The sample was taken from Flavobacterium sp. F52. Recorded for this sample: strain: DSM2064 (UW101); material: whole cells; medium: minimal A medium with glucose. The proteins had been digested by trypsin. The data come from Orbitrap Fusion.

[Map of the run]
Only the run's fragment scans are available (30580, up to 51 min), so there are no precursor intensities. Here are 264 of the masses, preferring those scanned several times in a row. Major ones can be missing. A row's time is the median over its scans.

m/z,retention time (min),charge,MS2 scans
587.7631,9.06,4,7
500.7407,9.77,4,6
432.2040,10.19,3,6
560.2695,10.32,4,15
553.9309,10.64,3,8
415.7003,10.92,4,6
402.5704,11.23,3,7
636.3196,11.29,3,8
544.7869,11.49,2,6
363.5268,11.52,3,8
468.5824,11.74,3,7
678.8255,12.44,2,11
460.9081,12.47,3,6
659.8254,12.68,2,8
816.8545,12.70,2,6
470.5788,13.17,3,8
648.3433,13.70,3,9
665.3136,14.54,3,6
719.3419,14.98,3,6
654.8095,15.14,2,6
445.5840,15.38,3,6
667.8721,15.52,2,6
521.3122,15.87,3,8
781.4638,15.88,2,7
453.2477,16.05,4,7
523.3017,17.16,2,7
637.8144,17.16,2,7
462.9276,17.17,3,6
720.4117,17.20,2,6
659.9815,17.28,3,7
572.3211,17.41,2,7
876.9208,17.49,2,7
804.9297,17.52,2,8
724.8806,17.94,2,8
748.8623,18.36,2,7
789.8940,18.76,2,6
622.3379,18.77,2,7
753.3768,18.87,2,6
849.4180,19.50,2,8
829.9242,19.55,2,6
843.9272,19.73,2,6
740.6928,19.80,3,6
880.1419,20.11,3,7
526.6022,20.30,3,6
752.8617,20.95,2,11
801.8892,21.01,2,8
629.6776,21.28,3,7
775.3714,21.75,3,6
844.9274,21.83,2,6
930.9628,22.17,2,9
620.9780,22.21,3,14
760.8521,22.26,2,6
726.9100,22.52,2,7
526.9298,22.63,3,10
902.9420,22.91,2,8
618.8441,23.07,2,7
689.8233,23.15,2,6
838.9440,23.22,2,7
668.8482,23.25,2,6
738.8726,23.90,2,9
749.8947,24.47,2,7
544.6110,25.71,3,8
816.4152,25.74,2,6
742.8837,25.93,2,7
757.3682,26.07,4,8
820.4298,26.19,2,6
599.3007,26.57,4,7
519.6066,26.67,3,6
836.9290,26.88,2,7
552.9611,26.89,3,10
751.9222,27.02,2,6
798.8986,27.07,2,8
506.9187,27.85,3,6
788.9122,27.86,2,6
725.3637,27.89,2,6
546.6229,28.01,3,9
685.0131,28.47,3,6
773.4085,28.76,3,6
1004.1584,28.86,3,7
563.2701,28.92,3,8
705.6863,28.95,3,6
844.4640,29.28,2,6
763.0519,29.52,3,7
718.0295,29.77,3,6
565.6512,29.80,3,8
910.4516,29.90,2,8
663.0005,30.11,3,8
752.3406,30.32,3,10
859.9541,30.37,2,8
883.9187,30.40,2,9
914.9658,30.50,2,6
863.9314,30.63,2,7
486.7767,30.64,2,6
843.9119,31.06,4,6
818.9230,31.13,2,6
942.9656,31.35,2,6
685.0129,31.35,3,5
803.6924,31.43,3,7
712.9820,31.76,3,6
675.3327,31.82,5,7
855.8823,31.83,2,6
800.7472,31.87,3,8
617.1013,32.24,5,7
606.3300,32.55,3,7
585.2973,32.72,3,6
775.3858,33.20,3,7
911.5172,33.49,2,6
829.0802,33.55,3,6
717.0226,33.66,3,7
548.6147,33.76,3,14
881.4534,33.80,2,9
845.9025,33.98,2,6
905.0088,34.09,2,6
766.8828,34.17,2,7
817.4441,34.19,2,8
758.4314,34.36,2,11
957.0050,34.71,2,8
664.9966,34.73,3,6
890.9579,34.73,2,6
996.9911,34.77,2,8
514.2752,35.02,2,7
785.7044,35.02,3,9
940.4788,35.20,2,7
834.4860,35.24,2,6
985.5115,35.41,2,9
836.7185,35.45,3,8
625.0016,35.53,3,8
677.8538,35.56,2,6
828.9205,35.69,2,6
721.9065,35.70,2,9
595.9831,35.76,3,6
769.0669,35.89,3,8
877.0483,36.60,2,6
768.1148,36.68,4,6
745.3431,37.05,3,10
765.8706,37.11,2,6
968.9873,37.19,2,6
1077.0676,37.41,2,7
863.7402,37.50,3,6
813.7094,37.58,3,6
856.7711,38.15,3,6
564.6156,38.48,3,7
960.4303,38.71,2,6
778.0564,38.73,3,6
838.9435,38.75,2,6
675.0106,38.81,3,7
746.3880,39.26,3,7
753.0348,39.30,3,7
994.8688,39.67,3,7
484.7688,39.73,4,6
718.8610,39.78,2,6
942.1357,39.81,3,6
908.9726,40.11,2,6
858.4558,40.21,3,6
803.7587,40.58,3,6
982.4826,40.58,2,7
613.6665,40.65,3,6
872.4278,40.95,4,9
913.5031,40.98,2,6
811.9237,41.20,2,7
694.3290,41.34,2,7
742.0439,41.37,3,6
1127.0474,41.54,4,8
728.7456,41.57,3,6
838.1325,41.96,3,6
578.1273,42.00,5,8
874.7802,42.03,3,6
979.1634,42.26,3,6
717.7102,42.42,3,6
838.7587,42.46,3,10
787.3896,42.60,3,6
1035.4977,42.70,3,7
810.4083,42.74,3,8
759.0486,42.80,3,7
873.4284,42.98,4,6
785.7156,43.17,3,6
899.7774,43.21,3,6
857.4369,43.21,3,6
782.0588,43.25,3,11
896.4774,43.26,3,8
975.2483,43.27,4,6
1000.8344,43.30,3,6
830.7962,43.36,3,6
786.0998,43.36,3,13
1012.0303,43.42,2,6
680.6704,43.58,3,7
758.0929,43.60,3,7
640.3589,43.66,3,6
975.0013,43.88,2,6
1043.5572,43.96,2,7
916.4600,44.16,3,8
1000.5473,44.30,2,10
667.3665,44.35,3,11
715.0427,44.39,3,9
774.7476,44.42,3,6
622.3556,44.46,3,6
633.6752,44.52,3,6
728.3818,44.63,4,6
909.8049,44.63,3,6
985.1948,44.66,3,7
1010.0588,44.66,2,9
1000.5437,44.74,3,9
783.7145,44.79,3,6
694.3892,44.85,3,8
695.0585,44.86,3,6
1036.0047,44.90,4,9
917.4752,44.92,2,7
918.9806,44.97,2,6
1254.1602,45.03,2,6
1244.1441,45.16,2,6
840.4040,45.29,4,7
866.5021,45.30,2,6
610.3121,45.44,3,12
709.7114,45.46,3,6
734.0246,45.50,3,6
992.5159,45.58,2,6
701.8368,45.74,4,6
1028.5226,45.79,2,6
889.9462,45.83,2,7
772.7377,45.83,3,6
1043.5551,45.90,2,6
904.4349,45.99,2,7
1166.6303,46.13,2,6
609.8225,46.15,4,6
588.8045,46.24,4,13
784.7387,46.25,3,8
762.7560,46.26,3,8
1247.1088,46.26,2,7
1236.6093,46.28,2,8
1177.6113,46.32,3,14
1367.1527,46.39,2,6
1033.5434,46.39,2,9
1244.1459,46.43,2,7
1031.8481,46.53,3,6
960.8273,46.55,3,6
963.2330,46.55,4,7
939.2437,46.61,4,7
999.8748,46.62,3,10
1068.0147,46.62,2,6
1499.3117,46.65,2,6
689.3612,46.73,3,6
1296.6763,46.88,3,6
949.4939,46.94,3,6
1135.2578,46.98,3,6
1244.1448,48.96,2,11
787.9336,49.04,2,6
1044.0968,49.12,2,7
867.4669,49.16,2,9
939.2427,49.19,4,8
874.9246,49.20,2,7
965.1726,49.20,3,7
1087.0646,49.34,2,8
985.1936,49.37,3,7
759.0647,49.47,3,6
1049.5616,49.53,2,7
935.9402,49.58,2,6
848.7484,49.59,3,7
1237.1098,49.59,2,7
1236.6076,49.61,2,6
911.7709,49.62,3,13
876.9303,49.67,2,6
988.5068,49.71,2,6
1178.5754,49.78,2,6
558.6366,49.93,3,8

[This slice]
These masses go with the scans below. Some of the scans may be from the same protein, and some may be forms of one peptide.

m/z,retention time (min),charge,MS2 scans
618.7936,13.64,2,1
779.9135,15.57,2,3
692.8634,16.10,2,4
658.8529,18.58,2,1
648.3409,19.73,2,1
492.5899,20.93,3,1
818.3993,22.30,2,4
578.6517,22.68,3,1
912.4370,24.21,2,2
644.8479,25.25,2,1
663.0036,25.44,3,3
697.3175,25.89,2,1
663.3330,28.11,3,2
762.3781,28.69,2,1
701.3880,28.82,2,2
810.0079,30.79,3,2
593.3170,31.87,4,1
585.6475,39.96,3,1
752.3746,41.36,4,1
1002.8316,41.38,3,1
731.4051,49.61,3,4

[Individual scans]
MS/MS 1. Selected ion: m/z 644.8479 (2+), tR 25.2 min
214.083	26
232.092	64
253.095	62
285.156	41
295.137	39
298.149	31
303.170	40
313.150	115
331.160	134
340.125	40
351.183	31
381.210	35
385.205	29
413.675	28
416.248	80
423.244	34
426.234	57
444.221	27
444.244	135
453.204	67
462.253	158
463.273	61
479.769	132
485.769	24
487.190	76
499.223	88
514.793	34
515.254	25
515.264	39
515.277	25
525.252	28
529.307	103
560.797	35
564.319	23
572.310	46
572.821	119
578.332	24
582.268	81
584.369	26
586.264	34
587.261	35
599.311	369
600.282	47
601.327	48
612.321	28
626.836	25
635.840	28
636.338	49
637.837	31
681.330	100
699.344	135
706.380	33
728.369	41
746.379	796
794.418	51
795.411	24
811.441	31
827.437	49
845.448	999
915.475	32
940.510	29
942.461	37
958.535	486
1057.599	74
Peaks accounted for: 214.08 b3-H2O; 232.09 b3; 313.15 b4-H2O; 331.16 b4; 340.13 internal-HDS; 416.25 a5; 426.23 b5-H2O; 444.24 b5; 453.20 internal-HDSI; 462.25 y4; 479.77 y8^2; 487.19 internal-FHDS; 515.25 b10^2; 529.31 y9^2; 572.82 y10^2; 599.31 y5; 601.33 y11^2; 635.84 precursor-H2O^2; 636.34 precursor-NH3^2; 728.37 y6-H2O; 746.38 y6; 827.44 b8; 845.45 y7; 942.46 b9; 958.54 y8; 1057.60 y9
Match: SGSVIVFHDSIK - 99%
Protein: Peptidoglycan-N-acetylglucosamine deacetylase (pgdA_1, A0AAC9CXU8, Flavobacterium anhuiense)

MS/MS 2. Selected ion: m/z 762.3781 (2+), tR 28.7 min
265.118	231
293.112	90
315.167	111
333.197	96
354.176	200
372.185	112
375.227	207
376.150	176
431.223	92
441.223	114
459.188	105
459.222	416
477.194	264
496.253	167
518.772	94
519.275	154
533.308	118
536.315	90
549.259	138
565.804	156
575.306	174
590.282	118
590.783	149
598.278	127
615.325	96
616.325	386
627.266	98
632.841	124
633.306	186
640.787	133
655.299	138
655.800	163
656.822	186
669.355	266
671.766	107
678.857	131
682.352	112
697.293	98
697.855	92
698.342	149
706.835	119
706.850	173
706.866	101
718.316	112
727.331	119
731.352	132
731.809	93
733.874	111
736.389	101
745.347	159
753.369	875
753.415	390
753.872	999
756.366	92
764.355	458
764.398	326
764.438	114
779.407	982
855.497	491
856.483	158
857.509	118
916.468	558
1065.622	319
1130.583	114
Peaks accounted for: 265.12 a2; 293.11 b2; 376.15 b3-H2O; 477.19 b4-H2O; 496.25 y3; 565.80 y9^2; 590.28 b5-H2O; 616.33 y10^2; 682.35 y5; 697.86 y11^2; 727.33 b6-H2O; 745.35 b6; 753.37 precursor-H2O^2; 753.87 precursor-NH3^2; 779.41 y6; 916.47 y7; 1130.58 y9
Match: EYTTIHPSVYWK - 99%
Protein: GAF domain-containing protein (SAMN02927916_2952, A0ABY0LV37, Flavobacterium anhuiense)
Probably co-isolated: DKAGSPLPGVNIVEK, charge 2, m/z 762.42; its peaks: 315.17 b3; 372.19 b4; 669.36 b7; 1065.62 y10

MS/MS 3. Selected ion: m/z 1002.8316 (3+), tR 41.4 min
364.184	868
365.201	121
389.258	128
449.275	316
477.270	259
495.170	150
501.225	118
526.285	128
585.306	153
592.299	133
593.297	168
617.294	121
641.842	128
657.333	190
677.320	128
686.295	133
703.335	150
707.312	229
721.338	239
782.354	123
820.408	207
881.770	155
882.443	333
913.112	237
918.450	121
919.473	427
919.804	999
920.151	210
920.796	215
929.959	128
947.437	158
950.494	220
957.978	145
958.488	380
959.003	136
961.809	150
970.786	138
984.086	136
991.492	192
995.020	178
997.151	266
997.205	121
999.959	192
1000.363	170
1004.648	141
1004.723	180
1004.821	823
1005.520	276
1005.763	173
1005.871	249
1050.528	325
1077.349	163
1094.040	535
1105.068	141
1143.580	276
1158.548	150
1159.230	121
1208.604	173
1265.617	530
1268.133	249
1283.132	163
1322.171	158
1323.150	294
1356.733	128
Peaks accounted for: 364.18 b3; 449.28 a4; 477.27 b4; 585.31 y9^2; 592.30 b5; 641.84 y10^2; 703.34 b6-H2O; 721.34 b6; 820.41 b7; 881.77 y23^3; 957.98 y16^2; 997.15 precursor-NH3^3; 1050.53 y18^2; 1094.04 y19^2; 1143.58 y20^2; 1265.62 y22^2; 1322.17 y23^2
Match: SYLIDEVSNAGLEDAFIQHTNWDIKK - 90%

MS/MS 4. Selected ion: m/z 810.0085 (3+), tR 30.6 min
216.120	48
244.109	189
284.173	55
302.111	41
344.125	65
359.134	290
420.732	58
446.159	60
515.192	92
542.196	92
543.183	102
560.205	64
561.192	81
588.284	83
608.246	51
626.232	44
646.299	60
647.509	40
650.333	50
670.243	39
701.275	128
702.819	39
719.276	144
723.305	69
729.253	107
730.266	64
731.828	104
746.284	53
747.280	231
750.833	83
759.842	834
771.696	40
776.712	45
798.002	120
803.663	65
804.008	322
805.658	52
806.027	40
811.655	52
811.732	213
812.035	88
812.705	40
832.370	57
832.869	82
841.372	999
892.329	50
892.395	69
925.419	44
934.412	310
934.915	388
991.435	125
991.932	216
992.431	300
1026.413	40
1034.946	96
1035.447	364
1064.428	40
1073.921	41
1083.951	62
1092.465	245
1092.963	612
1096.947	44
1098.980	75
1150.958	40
Peaks accounted for: nothing assigned
Match: no reliable match

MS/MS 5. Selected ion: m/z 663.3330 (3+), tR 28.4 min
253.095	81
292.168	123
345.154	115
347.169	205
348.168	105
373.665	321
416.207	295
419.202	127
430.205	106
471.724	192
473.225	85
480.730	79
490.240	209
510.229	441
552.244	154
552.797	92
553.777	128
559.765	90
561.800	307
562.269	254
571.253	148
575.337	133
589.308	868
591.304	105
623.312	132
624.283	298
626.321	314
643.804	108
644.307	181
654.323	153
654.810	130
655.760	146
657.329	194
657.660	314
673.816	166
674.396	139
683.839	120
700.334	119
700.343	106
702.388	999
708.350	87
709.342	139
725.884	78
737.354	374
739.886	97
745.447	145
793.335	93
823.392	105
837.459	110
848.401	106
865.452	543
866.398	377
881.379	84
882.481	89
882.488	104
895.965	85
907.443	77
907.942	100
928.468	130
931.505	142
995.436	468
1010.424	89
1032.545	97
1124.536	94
Peaks accounted for: 347.17 y3; 419.20 b3; 490.24 b4; 510.23 y4; 552.80 b9-H2O^2; 561.80 b9^2; 562.27 y9^2; 589.31 b5; 623.31 y5; 626.32 b10^2; 643.80 y10^2; 657.33 precursor-H2O^3; 657.66 precursor-NH3^3; 674.40 a6; 700.34 y11^2; 702.39 b6; 737.35 y6; 739.89 b12^2; 837.46 a7; 865.45 b7; 866.40 y7; 907.44 b15^2; 907.94 y15-NH3^2; 995.44 y8
Match: RFN[Deamidated]AVIYKEENLYGDR - 98%

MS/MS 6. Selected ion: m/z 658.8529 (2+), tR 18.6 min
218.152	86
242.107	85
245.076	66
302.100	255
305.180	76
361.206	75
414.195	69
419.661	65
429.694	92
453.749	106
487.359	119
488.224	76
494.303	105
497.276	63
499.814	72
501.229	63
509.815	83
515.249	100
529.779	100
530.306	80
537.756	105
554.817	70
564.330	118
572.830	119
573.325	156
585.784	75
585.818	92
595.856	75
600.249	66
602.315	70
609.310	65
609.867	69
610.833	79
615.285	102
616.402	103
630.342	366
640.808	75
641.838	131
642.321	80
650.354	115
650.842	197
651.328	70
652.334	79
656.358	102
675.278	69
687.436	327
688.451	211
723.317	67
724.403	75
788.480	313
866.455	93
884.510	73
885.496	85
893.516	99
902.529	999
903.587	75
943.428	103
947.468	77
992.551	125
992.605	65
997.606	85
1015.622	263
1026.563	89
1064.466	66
Peaks accounted for: 245.08 internal-DE; 302.10 b3; 487.36 y4; 572.83 y10^2; 616.40 y5; 630.34 y11^2; 687.44 y6; 788.48 y7; 884.51 y8-H2O; 885.50 y8-NH3; 902.53 y8; 943.43 b9; 997.61 y9-H2O; 1015.62 y9
Match: GDEINTAEIVKK - 99%
Protein: D-alanine--D-alanine ligase (ddl, A0A444VTY9, Flavobacterium anhuiense)

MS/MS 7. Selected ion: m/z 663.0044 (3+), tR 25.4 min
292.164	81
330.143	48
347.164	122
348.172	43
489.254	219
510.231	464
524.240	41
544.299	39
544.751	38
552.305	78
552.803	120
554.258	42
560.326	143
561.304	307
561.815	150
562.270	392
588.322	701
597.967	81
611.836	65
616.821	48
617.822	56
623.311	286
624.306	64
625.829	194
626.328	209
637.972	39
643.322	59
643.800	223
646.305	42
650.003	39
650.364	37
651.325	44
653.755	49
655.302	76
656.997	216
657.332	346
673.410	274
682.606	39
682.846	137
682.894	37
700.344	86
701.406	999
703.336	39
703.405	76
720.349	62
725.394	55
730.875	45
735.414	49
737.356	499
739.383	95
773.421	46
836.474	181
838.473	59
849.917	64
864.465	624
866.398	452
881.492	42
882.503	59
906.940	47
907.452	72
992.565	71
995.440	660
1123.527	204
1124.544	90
Against scan 5, this peptide measures about 0.99 Da lighter. Recurring here: that scan's y4, y5, y6, y7, y8, y9^2, y10^2 and y11^2. Moved by the same mass, divided by the ion's charge: that scan's b4 to 489.25, b5 to 588.32, b6 to 701.41, b7 to 864.47, b9^2 to 561.30.
Peaks accounted for: 292.16 internal-YK; 330.14 y3-NH3; 347.16 y3; 489.25 b4; 510.23 y4; 552.31 b9-H2O^2; 552.80 b9-NH3^2; 560.33 a5; 561.30 b9^2; 562.27 y9^2; 588.32 b5; 616.82 b10-H2O^2; 623.31 y5; 625.83 b10^2; 626.33 b10^2+i; 643.80 y10^2; 657.00 precursor-H2O^3; 657.33 precursor-NH3^3; 673.41 a6; 682.85 b11^2; 700.34 y11^2; 701.41 b6; 730.88 b12-NH3^2; 737.36 y6; 739.38 b12^2; 836.47 a7; 864.47 b7; 866.40 y7; 906.94 b15^2; 907.45 y15-NH3^2; 992.57 b8; 995.44 y8; 1123.53 y9
Match: RFNAVIYKEENLYGDR - 99%

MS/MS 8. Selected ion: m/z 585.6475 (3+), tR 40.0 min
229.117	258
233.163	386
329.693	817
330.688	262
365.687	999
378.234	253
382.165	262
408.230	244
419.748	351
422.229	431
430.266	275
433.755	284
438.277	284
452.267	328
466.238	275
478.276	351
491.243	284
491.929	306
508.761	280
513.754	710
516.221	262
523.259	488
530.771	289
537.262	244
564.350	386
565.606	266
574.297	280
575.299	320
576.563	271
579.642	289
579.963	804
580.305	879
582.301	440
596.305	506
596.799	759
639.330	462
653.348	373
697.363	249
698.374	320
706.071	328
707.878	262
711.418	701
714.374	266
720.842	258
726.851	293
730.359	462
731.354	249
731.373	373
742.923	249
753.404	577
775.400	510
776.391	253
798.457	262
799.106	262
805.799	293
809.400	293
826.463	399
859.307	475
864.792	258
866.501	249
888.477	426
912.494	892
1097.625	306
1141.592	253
Peaks accounted for: 365.69 b6^2; 422.23 b7^2; 478.28 b4; 513.75 b9-H2O^2; 564.35 y4; 579.64 precursor-H2O^3; 579.96 precursor-NH3^3; 596.31 b10^2; 639.33 y10^2; 711.42 y5; 730.36 b6; 912.49 y7
Match: HLNIHDLSNFIIYR - 90%

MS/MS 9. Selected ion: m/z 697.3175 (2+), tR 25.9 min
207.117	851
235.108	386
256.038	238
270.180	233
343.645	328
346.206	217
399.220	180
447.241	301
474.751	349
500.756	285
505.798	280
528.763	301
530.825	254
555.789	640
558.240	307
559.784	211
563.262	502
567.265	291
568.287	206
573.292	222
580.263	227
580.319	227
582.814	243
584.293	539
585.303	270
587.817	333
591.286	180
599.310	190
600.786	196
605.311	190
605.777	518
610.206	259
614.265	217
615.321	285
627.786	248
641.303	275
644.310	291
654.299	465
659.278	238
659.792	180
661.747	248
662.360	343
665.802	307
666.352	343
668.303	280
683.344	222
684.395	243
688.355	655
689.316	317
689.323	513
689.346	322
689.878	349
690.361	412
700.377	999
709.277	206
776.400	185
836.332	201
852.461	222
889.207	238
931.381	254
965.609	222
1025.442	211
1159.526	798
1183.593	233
Peaks accounted for: 235.11 b2; 447.24 y3; 558.24 b9-H2O^2; 567.27 y4-NH3; 580.26 y9^2; 584.29 y4; 1159.53 y9
Match: SFANNEFHWNK - 90%

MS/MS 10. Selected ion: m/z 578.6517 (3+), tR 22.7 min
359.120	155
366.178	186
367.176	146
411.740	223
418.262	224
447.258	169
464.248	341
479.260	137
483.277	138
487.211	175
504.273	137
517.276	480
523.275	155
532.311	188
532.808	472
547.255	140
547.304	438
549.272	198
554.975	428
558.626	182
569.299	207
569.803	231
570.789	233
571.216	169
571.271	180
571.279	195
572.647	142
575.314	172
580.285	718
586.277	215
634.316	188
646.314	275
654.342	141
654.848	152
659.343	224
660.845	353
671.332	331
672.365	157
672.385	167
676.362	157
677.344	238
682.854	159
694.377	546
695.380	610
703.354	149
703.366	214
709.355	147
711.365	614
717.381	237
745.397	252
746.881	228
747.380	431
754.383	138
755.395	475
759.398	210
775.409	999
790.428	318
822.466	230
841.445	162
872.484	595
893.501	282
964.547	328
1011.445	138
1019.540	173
Peaks accounted for: 359.12 internal-NED; 411.74 y7^2; 418.26 y4; 447.26 y8^2; 487.21 internal-KNED; 517.28 y14^3; 532.31 y10^2; 547.30 y5; 554.98 y15^3; 572.65 precursor-H2O^3; 654.34 y12^2; 654.85 y12^2+i; 671.33 b6; 676.36 y6-H2O; 677.34 y6-NH3; 694.38 y6; 711.37 y13^2; 775.41 y14^2; 822.47 y7; 841.45 b8; 893.50 y8; 964.55 y9
Match: ALKNEDVAAKFEVATK - 99%

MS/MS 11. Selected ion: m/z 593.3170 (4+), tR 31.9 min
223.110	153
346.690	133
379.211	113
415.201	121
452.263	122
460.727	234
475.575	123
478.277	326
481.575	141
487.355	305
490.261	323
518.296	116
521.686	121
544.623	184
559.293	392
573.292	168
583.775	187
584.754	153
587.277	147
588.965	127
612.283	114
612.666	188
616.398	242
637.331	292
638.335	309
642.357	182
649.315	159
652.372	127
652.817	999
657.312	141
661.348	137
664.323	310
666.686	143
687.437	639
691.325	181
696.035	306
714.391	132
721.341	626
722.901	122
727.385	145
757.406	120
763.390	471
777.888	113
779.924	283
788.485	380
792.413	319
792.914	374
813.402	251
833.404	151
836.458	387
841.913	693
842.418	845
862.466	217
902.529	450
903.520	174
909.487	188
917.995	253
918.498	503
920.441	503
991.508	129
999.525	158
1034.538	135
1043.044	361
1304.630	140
Compared with scan 6, this peptide measures about 1053.55 Da heavier. Recurring here: that scan's y4, y5, y6, y7 and y8.
Peaks accounted for: 487.36 y4; 616.40 y5; 666.69 y17^3; 687.44 y6; 714.39 y13-NH3^2; 722.90 y13^2; 779.92 y14^2; 788.49 y7; 833.40 b15-H2O^2; 836.46 y15^2; 842.42 b15^2; 902.53 y8; 909.49 y16-NH3^2; 918.00 y16^2; 918.50 y16^2+i; 999.53 y17^2; 1034.54 y18-NH3^2; 1043.04 y18^2
Match: TAISYYLNKGDEINTAEIVKK - 99%
Protein: D-alanine--D-alanine ligase (ddl, A0A444VTY9, Flavobacterium anhuiense)

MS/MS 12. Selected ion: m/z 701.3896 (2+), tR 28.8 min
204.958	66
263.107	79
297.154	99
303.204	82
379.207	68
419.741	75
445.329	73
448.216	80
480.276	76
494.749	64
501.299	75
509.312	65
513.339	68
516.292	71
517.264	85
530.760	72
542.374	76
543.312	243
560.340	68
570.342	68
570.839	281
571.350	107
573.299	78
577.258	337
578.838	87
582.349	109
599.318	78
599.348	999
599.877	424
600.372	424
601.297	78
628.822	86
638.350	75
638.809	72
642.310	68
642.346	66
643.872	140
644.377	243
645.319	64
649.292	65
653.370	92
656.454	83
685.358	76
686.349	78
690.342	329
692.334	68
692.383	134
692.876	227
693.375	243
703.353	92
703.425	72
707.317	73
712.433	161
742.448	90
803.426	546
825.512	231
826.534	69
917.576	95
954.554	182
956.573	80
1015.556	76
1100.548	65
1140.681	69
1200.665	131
Peaks accounted for: 297.15 internal-PQA; 303.20 y3; 448.22 b4; 570.34 y11^2; 577.26 b5; 599.35 y6; 643.87 y12^2; 690.34 b6; 692.38 precursor-H2O^2; 692.88 precursor-NH3^2; 693.38 precursor-NH3^2+i; 712.43 y7; 803.43 b7; 825.51 y8; 954.55 y9
Match: DFGKEIIPQAVGK - 99%

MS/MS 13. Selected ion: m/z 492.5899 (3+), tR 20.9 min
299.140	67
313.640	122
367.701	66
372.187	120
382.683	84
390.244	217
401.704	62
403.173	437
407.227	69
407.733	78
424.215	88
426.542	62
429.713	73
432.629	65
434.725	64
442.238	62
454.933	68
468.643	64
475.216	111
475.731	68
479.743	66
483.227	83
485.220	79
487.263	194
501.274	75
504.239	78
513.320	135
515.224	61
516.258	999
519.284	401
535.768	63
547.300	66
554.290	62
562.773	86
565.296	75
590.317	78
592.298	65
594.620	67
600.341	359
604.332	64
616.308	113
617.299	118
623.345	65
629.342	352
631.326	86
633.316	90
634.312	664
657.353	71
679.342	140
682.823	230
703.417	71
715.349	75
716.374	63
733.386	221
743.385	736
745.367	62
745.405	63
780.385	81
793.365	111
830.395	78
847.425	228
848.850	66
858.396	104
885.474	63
Peaks accounted for: 390.24 y3; 403.17 b3; 424.22 y7^2; 501.27 y4-H2O; 516.26 b4; 519.28 y4; 616.31 y5-H2O; 629.34 b5; 634.31 y5; 733.39 y6; 743.39 b6; 830.40 y7-NH3; 847.43 y7
Match: RMDILNVDESKR - 99%

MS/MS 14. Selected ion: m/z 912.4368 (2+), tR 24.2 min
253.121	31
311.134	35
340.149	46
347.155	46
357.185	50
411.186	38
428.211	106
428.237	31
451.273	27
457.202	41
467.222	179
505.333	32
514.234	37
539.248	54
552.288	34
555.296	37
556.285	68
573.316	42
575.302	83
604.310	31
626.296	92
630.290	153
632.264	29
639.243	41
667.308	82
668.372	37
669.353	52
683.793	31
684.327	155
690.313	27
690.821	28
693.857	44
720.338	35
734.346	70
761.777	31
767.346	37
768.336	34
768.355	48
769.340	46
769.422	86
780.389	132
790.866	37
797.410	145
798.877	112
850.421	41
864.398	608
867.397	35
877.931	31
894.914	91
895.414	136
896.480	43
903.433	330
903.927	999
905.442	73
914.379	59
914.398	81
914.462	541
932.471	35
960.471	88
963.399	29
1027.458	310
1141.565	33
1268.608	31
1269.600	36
Peaks accounted for: 340.15 b3-NH3; 411.19 b4-NH3; 428.21 b4; 457.20 internal-EAQQ; 467.22 y3; 514.23 y7^2; 539.25 b5-NH3; 626.30 y9-NH3^2; 630.29 y4; 667.31 b6-NH3; 684.33 b6; 690.31 y10-NH3^2; 734.35 y11^2; 767.35 y5; 769.42 a7; 780.39 b7-NH3; 797.41 b7; 798.88 y12^2; 864.40 y6; 903.43 precursor-H2O^2; 903.93 precursor-NH3^2; 960.47 b8; 1027.46 y7; 1268.61 y9
Match: QVEAQQIYPHYYER - 99%
Protein: GAF domain-containing protein (SAMN02927916_2952, A0ABY0LV37, Flavobacterium anhuiense)

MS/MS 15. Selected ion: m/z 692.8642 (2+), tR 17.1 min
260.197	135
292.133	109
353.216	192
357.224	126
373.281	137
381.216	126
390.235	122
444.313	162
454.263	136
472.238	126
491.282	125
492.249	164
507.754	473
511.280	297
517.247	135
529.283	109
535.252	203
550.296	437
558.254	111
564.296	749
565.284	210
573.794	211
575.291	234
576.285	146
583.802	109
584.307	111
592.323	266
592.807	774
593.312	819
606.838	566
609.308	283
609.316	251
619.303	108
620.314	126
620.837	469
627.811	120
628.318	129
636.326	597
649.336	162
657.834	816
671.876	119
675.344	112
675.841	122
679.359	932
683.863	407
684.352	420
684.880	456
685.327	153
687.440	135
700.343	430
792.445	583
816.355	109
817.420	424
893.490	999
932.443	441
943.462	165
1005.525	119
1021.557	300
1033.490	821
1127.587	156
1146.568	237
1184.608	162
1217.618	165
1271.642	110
Peaks accounted for: 390.24 y3; 491.28 y4; 492.25 b4; 511.28 y9^2; 575.29 b5-H2O; 583.80 y10-H2O^2; 584.31 y10-NH3^2; 592.32 y5; 592.81 y10^2; 593.31 y10^2+i; 627.81 y11-NH3^2; 628.32 y11-NH3^2+i; 636.33 y11^2; 679.36 y6; 683.86 precursor-H2O^2; 684.35 precursor-NH3^2; 792.45 y7; 893.49 y8; 1021.56 y9; 1184.61 y10; 1271.64 y11
Match: ISYQTLSTTDKK - 99%

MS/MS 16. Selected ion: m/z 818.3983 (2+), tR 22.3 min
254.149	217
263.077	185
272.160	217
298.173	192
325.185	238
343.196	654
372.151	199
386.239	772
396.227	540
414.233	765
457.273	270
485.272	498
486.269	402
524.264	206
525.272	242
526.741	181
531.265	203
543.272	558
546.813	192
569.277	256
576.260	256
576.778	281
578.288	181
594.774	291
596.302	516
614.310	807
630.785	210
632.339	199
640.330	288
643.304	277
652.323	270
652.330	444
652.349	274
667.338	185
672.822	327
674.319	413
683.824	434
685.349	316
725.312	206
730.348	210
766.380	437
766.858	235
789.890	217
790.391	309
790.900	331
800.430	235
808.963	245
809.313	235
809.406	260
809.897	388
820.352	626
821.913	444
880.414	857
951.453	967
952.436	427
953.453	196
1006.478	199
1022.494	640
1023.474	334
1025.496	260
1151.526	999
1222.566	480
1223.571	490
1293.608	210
Peaks accounted for: 254.15 b3-H2O; 272.16 b3; 325.19 b4-H2O; 343.20 b4; 386.24 a5; 396.23 b5-H2O; 414.23 b5; 457.27 a6; 485.27 b6; 524.26 y4; 576.26 y10^2; 596.30 b7-H2O; 614.31 b7; 652.33 y5; 667.34 b8-H2O; 674.32 y13-NH3^2; 685.35 b8; 730.35 y14-H2O^2; 766.38 y6; 809.41 precursor-H2O^2; 809.90 precursor-NH3^2; 880.41 y7; 951.45 y8; 1022.49 y9; 1151.53 y10; 1222.57 y11; 1223.57 y11+i; 1293.61 y12
Match: ASLAAAEAANNQDYVK - 99%

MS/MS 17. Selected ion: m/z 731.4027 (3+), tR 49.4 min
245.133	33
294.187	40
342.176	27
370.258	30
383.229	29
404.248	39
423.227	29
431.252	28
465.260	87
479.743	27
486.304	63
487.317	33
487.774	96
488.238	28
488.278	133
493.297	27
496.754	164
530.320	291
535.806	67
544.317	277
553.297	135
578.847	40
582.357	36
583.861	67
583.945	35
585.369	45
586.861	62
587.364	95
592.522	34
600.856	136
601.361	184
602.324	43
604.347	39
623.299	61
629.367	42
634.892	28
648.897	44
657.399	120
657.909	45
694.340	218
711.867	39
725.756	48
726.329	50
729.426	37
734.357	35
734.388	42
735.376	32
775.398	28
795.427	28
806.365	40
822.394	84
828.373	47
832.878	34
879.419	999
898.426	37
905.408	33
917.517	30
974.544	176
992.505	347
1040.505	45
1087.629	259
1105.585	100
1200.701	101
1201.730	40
Peaks accounted for: 294.19 y2; 423.23 y3; 486.30 b4; 487.77 b9^2; 488.24 y9-NH3^2; 496.75 y9^2; 535.81 b10-NH3^2; 544.32 b10^2; 553.30 y10^2; 585.37 b5; 600.86 b11^2; 601.36 b11^2+i; 604.35 internal-PFIVF; 623.30 y5; 648.90 b12-NH3^2; 657.40 b12^2; 694.34 y6; 795.43 y15-H2O^2; 822.39 y7; 879.42 y8; 917.52 b8; 974.54 b9; 992.51 y9; 1087.63 b10; 1105.59 y10; 1200.70 b11
Match: KPFIVFGQGIILGQAEAEFK - 99%

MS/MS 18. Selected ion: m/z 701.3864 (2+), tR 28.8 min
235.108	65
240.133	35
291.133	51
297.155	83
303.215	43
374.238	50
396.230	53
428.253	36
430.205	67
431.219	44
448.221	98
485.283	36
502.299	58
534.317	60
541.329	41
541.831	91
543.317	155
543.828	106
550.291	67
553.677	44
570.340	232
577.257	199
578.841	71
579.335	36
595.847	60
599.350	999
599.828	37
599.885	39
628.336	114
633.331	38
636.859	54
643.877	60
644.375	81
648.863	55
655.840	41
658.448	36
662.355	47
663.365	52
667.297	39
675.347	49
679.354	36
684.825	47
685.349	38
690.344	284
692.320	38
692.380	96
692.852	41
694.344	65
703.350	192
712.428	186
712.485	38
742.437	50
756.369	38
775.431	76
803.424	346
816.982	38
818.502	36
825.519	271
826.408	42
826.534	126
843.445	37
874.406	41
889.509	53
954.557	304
Same precursor as scan 12 and at about the same time. Recurring here: scan 12's b6, b7, y6, y7, y8, y9, y11^2 and y12^2.
Peaks accounted for: 235.11 a2; 297.16 internal-PQA; 374.24 y4; 430.21 b4-H2O; 448.22 b4; 502.30 y5; 541.83 y10^2; 550.29 b10^2; 570.34 y11^2; 577.26 b5; 599.35 y6; 599.83 b11^2; 628.34 b12^2; 643.88 y12^2; 644.38 y12^2+i; 690.34 b6; 692.38 precursor-H2O^2; 712.43 y7; 775.43 a7; 803.42 b7; 825.52 y8; 954.56 y9
Match: DFGKEIIPQAVGK - 99%

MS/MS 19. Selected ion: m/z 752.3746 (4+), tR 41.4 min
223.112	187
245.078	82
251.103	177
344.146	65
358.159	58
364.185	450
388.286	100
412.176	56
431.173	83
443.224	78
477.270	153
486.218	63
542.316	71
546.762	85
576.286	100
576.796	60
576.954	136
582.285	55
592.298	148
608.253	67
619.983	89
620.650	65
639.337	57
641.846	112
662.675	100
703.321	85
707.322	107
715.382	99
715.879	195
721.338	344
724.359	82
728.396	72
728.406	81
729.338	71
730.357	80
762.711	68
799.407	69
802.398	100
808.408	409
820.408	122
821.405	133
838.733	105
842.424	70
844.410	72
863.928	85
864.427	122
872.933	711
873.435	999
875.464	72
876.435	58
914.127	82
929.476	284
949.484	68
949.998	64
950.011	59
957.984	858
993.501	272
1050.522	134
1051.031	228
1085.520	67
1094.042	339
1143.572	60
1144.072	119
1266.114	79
The same neutral mass as scan 3, at another charge and at about the same time. Shared peaks include that scan's b5, b6, b7, y10^2, y16^2, y18^2, y19^2 and y20^2.
Peaks accounted for: 245.08 internal-DE; 251.10 b2; 344.15 internal-DEV; 358.16 internal-IDE; 364.19 b3; 388.29 y3; 431.17 internal-DEVS; 477.27 b4; 576.80 y9-NH3^2; 582.29 y14^3; 592.30 b5; 619.98 y15^3; 641.85 y10^2; 662.68 y17^3; 703.32 b6-H2O; 715.38 y11^2; 721.34 b6; 762.71 y20^3; 799.41 y13-H2O^2; 802.40 b7-H2O; 808.41 y13^2; 820.41 b7; 863.93 y14-H2O^2; 864.43 y14-NH3^2; 872.93 y14^2; 873.44 y14^2+i; 929.48 y15^2; 949.48 y16-NH3^2; 957.98 y16^2; 993.50 y17^2; 1050.52 y18^2; 1051.03 y18^2+i; 1085.52 y19-NH3^2; 1094.04 y19^2; 1143.57 y20^2; 1144.07 y20^2+i
Match: SYLIDEVSNAGLEDAFIQHTNWDIKK - 99%

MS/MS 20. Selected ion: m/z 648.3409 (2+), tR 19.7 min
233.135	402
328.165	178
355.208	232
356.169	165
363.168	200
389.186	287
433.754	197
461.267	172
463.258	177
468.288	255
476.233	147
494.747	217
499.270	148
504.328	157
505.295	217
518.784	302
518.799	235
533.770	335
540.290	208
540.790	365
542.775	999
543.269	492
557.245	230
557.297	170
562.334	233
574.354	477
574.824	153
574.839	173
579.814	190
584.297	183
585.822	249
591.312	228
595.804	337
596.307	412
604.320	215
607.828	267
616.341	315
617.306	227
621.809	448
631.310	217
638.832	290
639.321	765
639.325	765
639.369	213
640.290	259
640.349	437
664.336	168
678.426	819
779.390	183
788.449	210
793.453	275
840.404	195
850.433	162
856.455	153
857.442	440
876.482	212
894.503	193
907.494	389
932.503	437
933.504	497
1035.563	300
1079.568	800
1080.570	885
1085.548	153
Peaks accounted for: 233.14 a2; 355.21 y3; 389.19 b3; 468.29 y4; 574.82 y10^2; 616.34 precursor-CH4SO^2; 639.33 precursor-H2O^2; 678.43 y6; 793.45 y7; 907.49 y8; 1035.56 y9
Match: M[Oxidation]LQNDPLLAHK - 99%
Probably co-isolated: SQFGSDVLEGKK, charge 2, m/z 647.84; its peaks: 461.27 y4; 574.35 y5; 788.45 y7; 932.50 y9; 1079.57 y10

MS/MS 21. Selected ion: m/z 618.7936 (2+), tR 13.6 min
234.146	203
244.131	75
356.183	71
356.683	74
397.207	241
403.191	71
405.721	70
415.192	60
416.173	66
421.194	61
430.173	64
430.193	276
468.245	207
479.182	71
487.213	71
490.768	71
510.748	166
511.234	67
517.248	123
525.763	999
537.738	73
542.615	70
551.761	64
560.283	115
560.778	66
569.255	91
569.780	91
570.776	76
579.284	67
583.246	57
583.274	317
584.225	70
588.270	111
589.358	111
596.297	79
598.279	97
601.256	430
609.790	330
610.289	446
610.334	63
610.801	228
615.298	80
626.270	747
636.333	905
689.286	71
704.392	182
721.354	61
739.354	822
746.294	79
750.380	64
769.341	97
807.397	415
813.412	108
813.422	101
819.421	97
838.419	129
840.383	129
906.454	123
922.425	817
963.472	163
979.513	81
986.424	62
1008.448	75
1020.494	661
Peaks accounted for: nothing assigned
Match: unassigned

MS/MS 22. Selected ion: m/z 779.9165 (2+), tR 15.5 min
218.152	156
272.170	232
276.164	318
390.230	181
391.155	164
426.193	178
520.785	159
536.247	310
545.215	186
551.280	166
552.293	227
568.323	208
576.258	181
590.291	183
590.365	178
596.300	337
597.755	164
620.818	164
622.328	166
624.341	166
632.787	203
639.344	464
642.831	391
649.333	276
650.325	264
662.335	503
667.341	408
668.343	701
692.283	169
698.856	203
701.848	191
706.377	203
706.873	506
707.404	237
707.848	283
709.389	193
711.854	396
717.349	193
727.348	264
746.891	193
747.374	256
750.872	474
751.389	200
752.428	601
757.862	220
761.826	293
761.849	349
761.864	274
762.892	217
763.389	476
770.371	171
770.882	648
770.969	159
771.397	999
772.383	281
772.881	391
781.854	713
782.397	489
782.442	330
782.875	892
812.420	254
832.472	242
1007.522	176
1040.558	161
Peaks accounted for: 218.15 y2; 276.16 b2; 390.23 y4; 520.79 y10^2; 590.29 b5; 620.82 b11^2; 662.34 b12-H2O^2; 706.38 y13^2; 706.87 b13^2; 727.35 b6; 771.40 precursor-NH3^2; 832.47 y8; 1040.56 y10
Match: FKENAHIEVTATAK - 98%

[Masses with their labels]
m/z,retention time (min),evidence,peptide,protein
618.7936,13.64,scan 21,unknown,-
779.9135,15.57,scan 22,FKENAHIEVTATAK,-
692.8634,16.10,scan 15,ISYQTLSTTDKK,-
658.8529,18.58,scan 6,GDEINTAEIVKK,ddl
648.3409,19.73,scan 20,M[Oxidation]LQNDPLLAHK,-
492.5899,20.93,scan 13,RMDILNVDESKR,-
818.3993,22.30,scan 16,ASLAAAEAANNQDYVK,-
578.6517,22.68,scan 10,ALKNEDVAAKFEVATK,-
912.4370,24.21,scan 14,QVEAQQIYPHYYER,GAF domain-containing protein (A0ABY0LV37)
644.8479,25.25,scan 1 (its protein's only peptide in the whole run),SGSVIVFHDSIK,Peptidoglycan-N-acetylglucosamine deacetylase (A0AAC9CXU8) (rests on one peptide)
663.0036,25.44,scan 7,RFNAVIYKEENLYGDR,-
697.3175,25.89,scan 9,SFANNEFHWNK,-
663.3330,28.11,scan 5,RFN[Deamidated]AVIYKEENLYGDR,-
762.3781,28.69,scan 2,EYTTIHPSVYWK,GAF domain-containing protein (A0ABY0LV37)
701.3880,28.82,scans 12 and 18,DFGKEIIPQAVGK,-
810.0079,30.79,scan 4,unknown,-
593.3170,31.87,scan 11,TAISYYLNKGDEINTAEIVKK,ddl
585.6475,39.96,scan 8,HLNIHDLSNFIIYR,-
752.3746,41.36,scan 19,SYLIDEVSNAGLEDAFIQHTNWDIKK,-
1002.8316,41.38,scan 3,SYLIDEVSNAGLEDAFIQHTNWDIKK,-
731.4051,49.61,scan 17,KPFIVFGQGIILGQAEAEFK,-

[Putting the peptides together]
- Scans 2 and 14: 2 peptides of GAF domain-containing protein (SAMN02927916_2952, A0ABY0LV37, Flavobacterium anhuiense). These scans cover residues 411-422 and 588-601 of its 789 residues.
- Scans 6 and 11: 2 peptides of D-alanine--D-alanine ligase (ddl, A0A444VTY9, Flavobacterium anhuiense). These scans cover residues 140-160 of its 333 residues.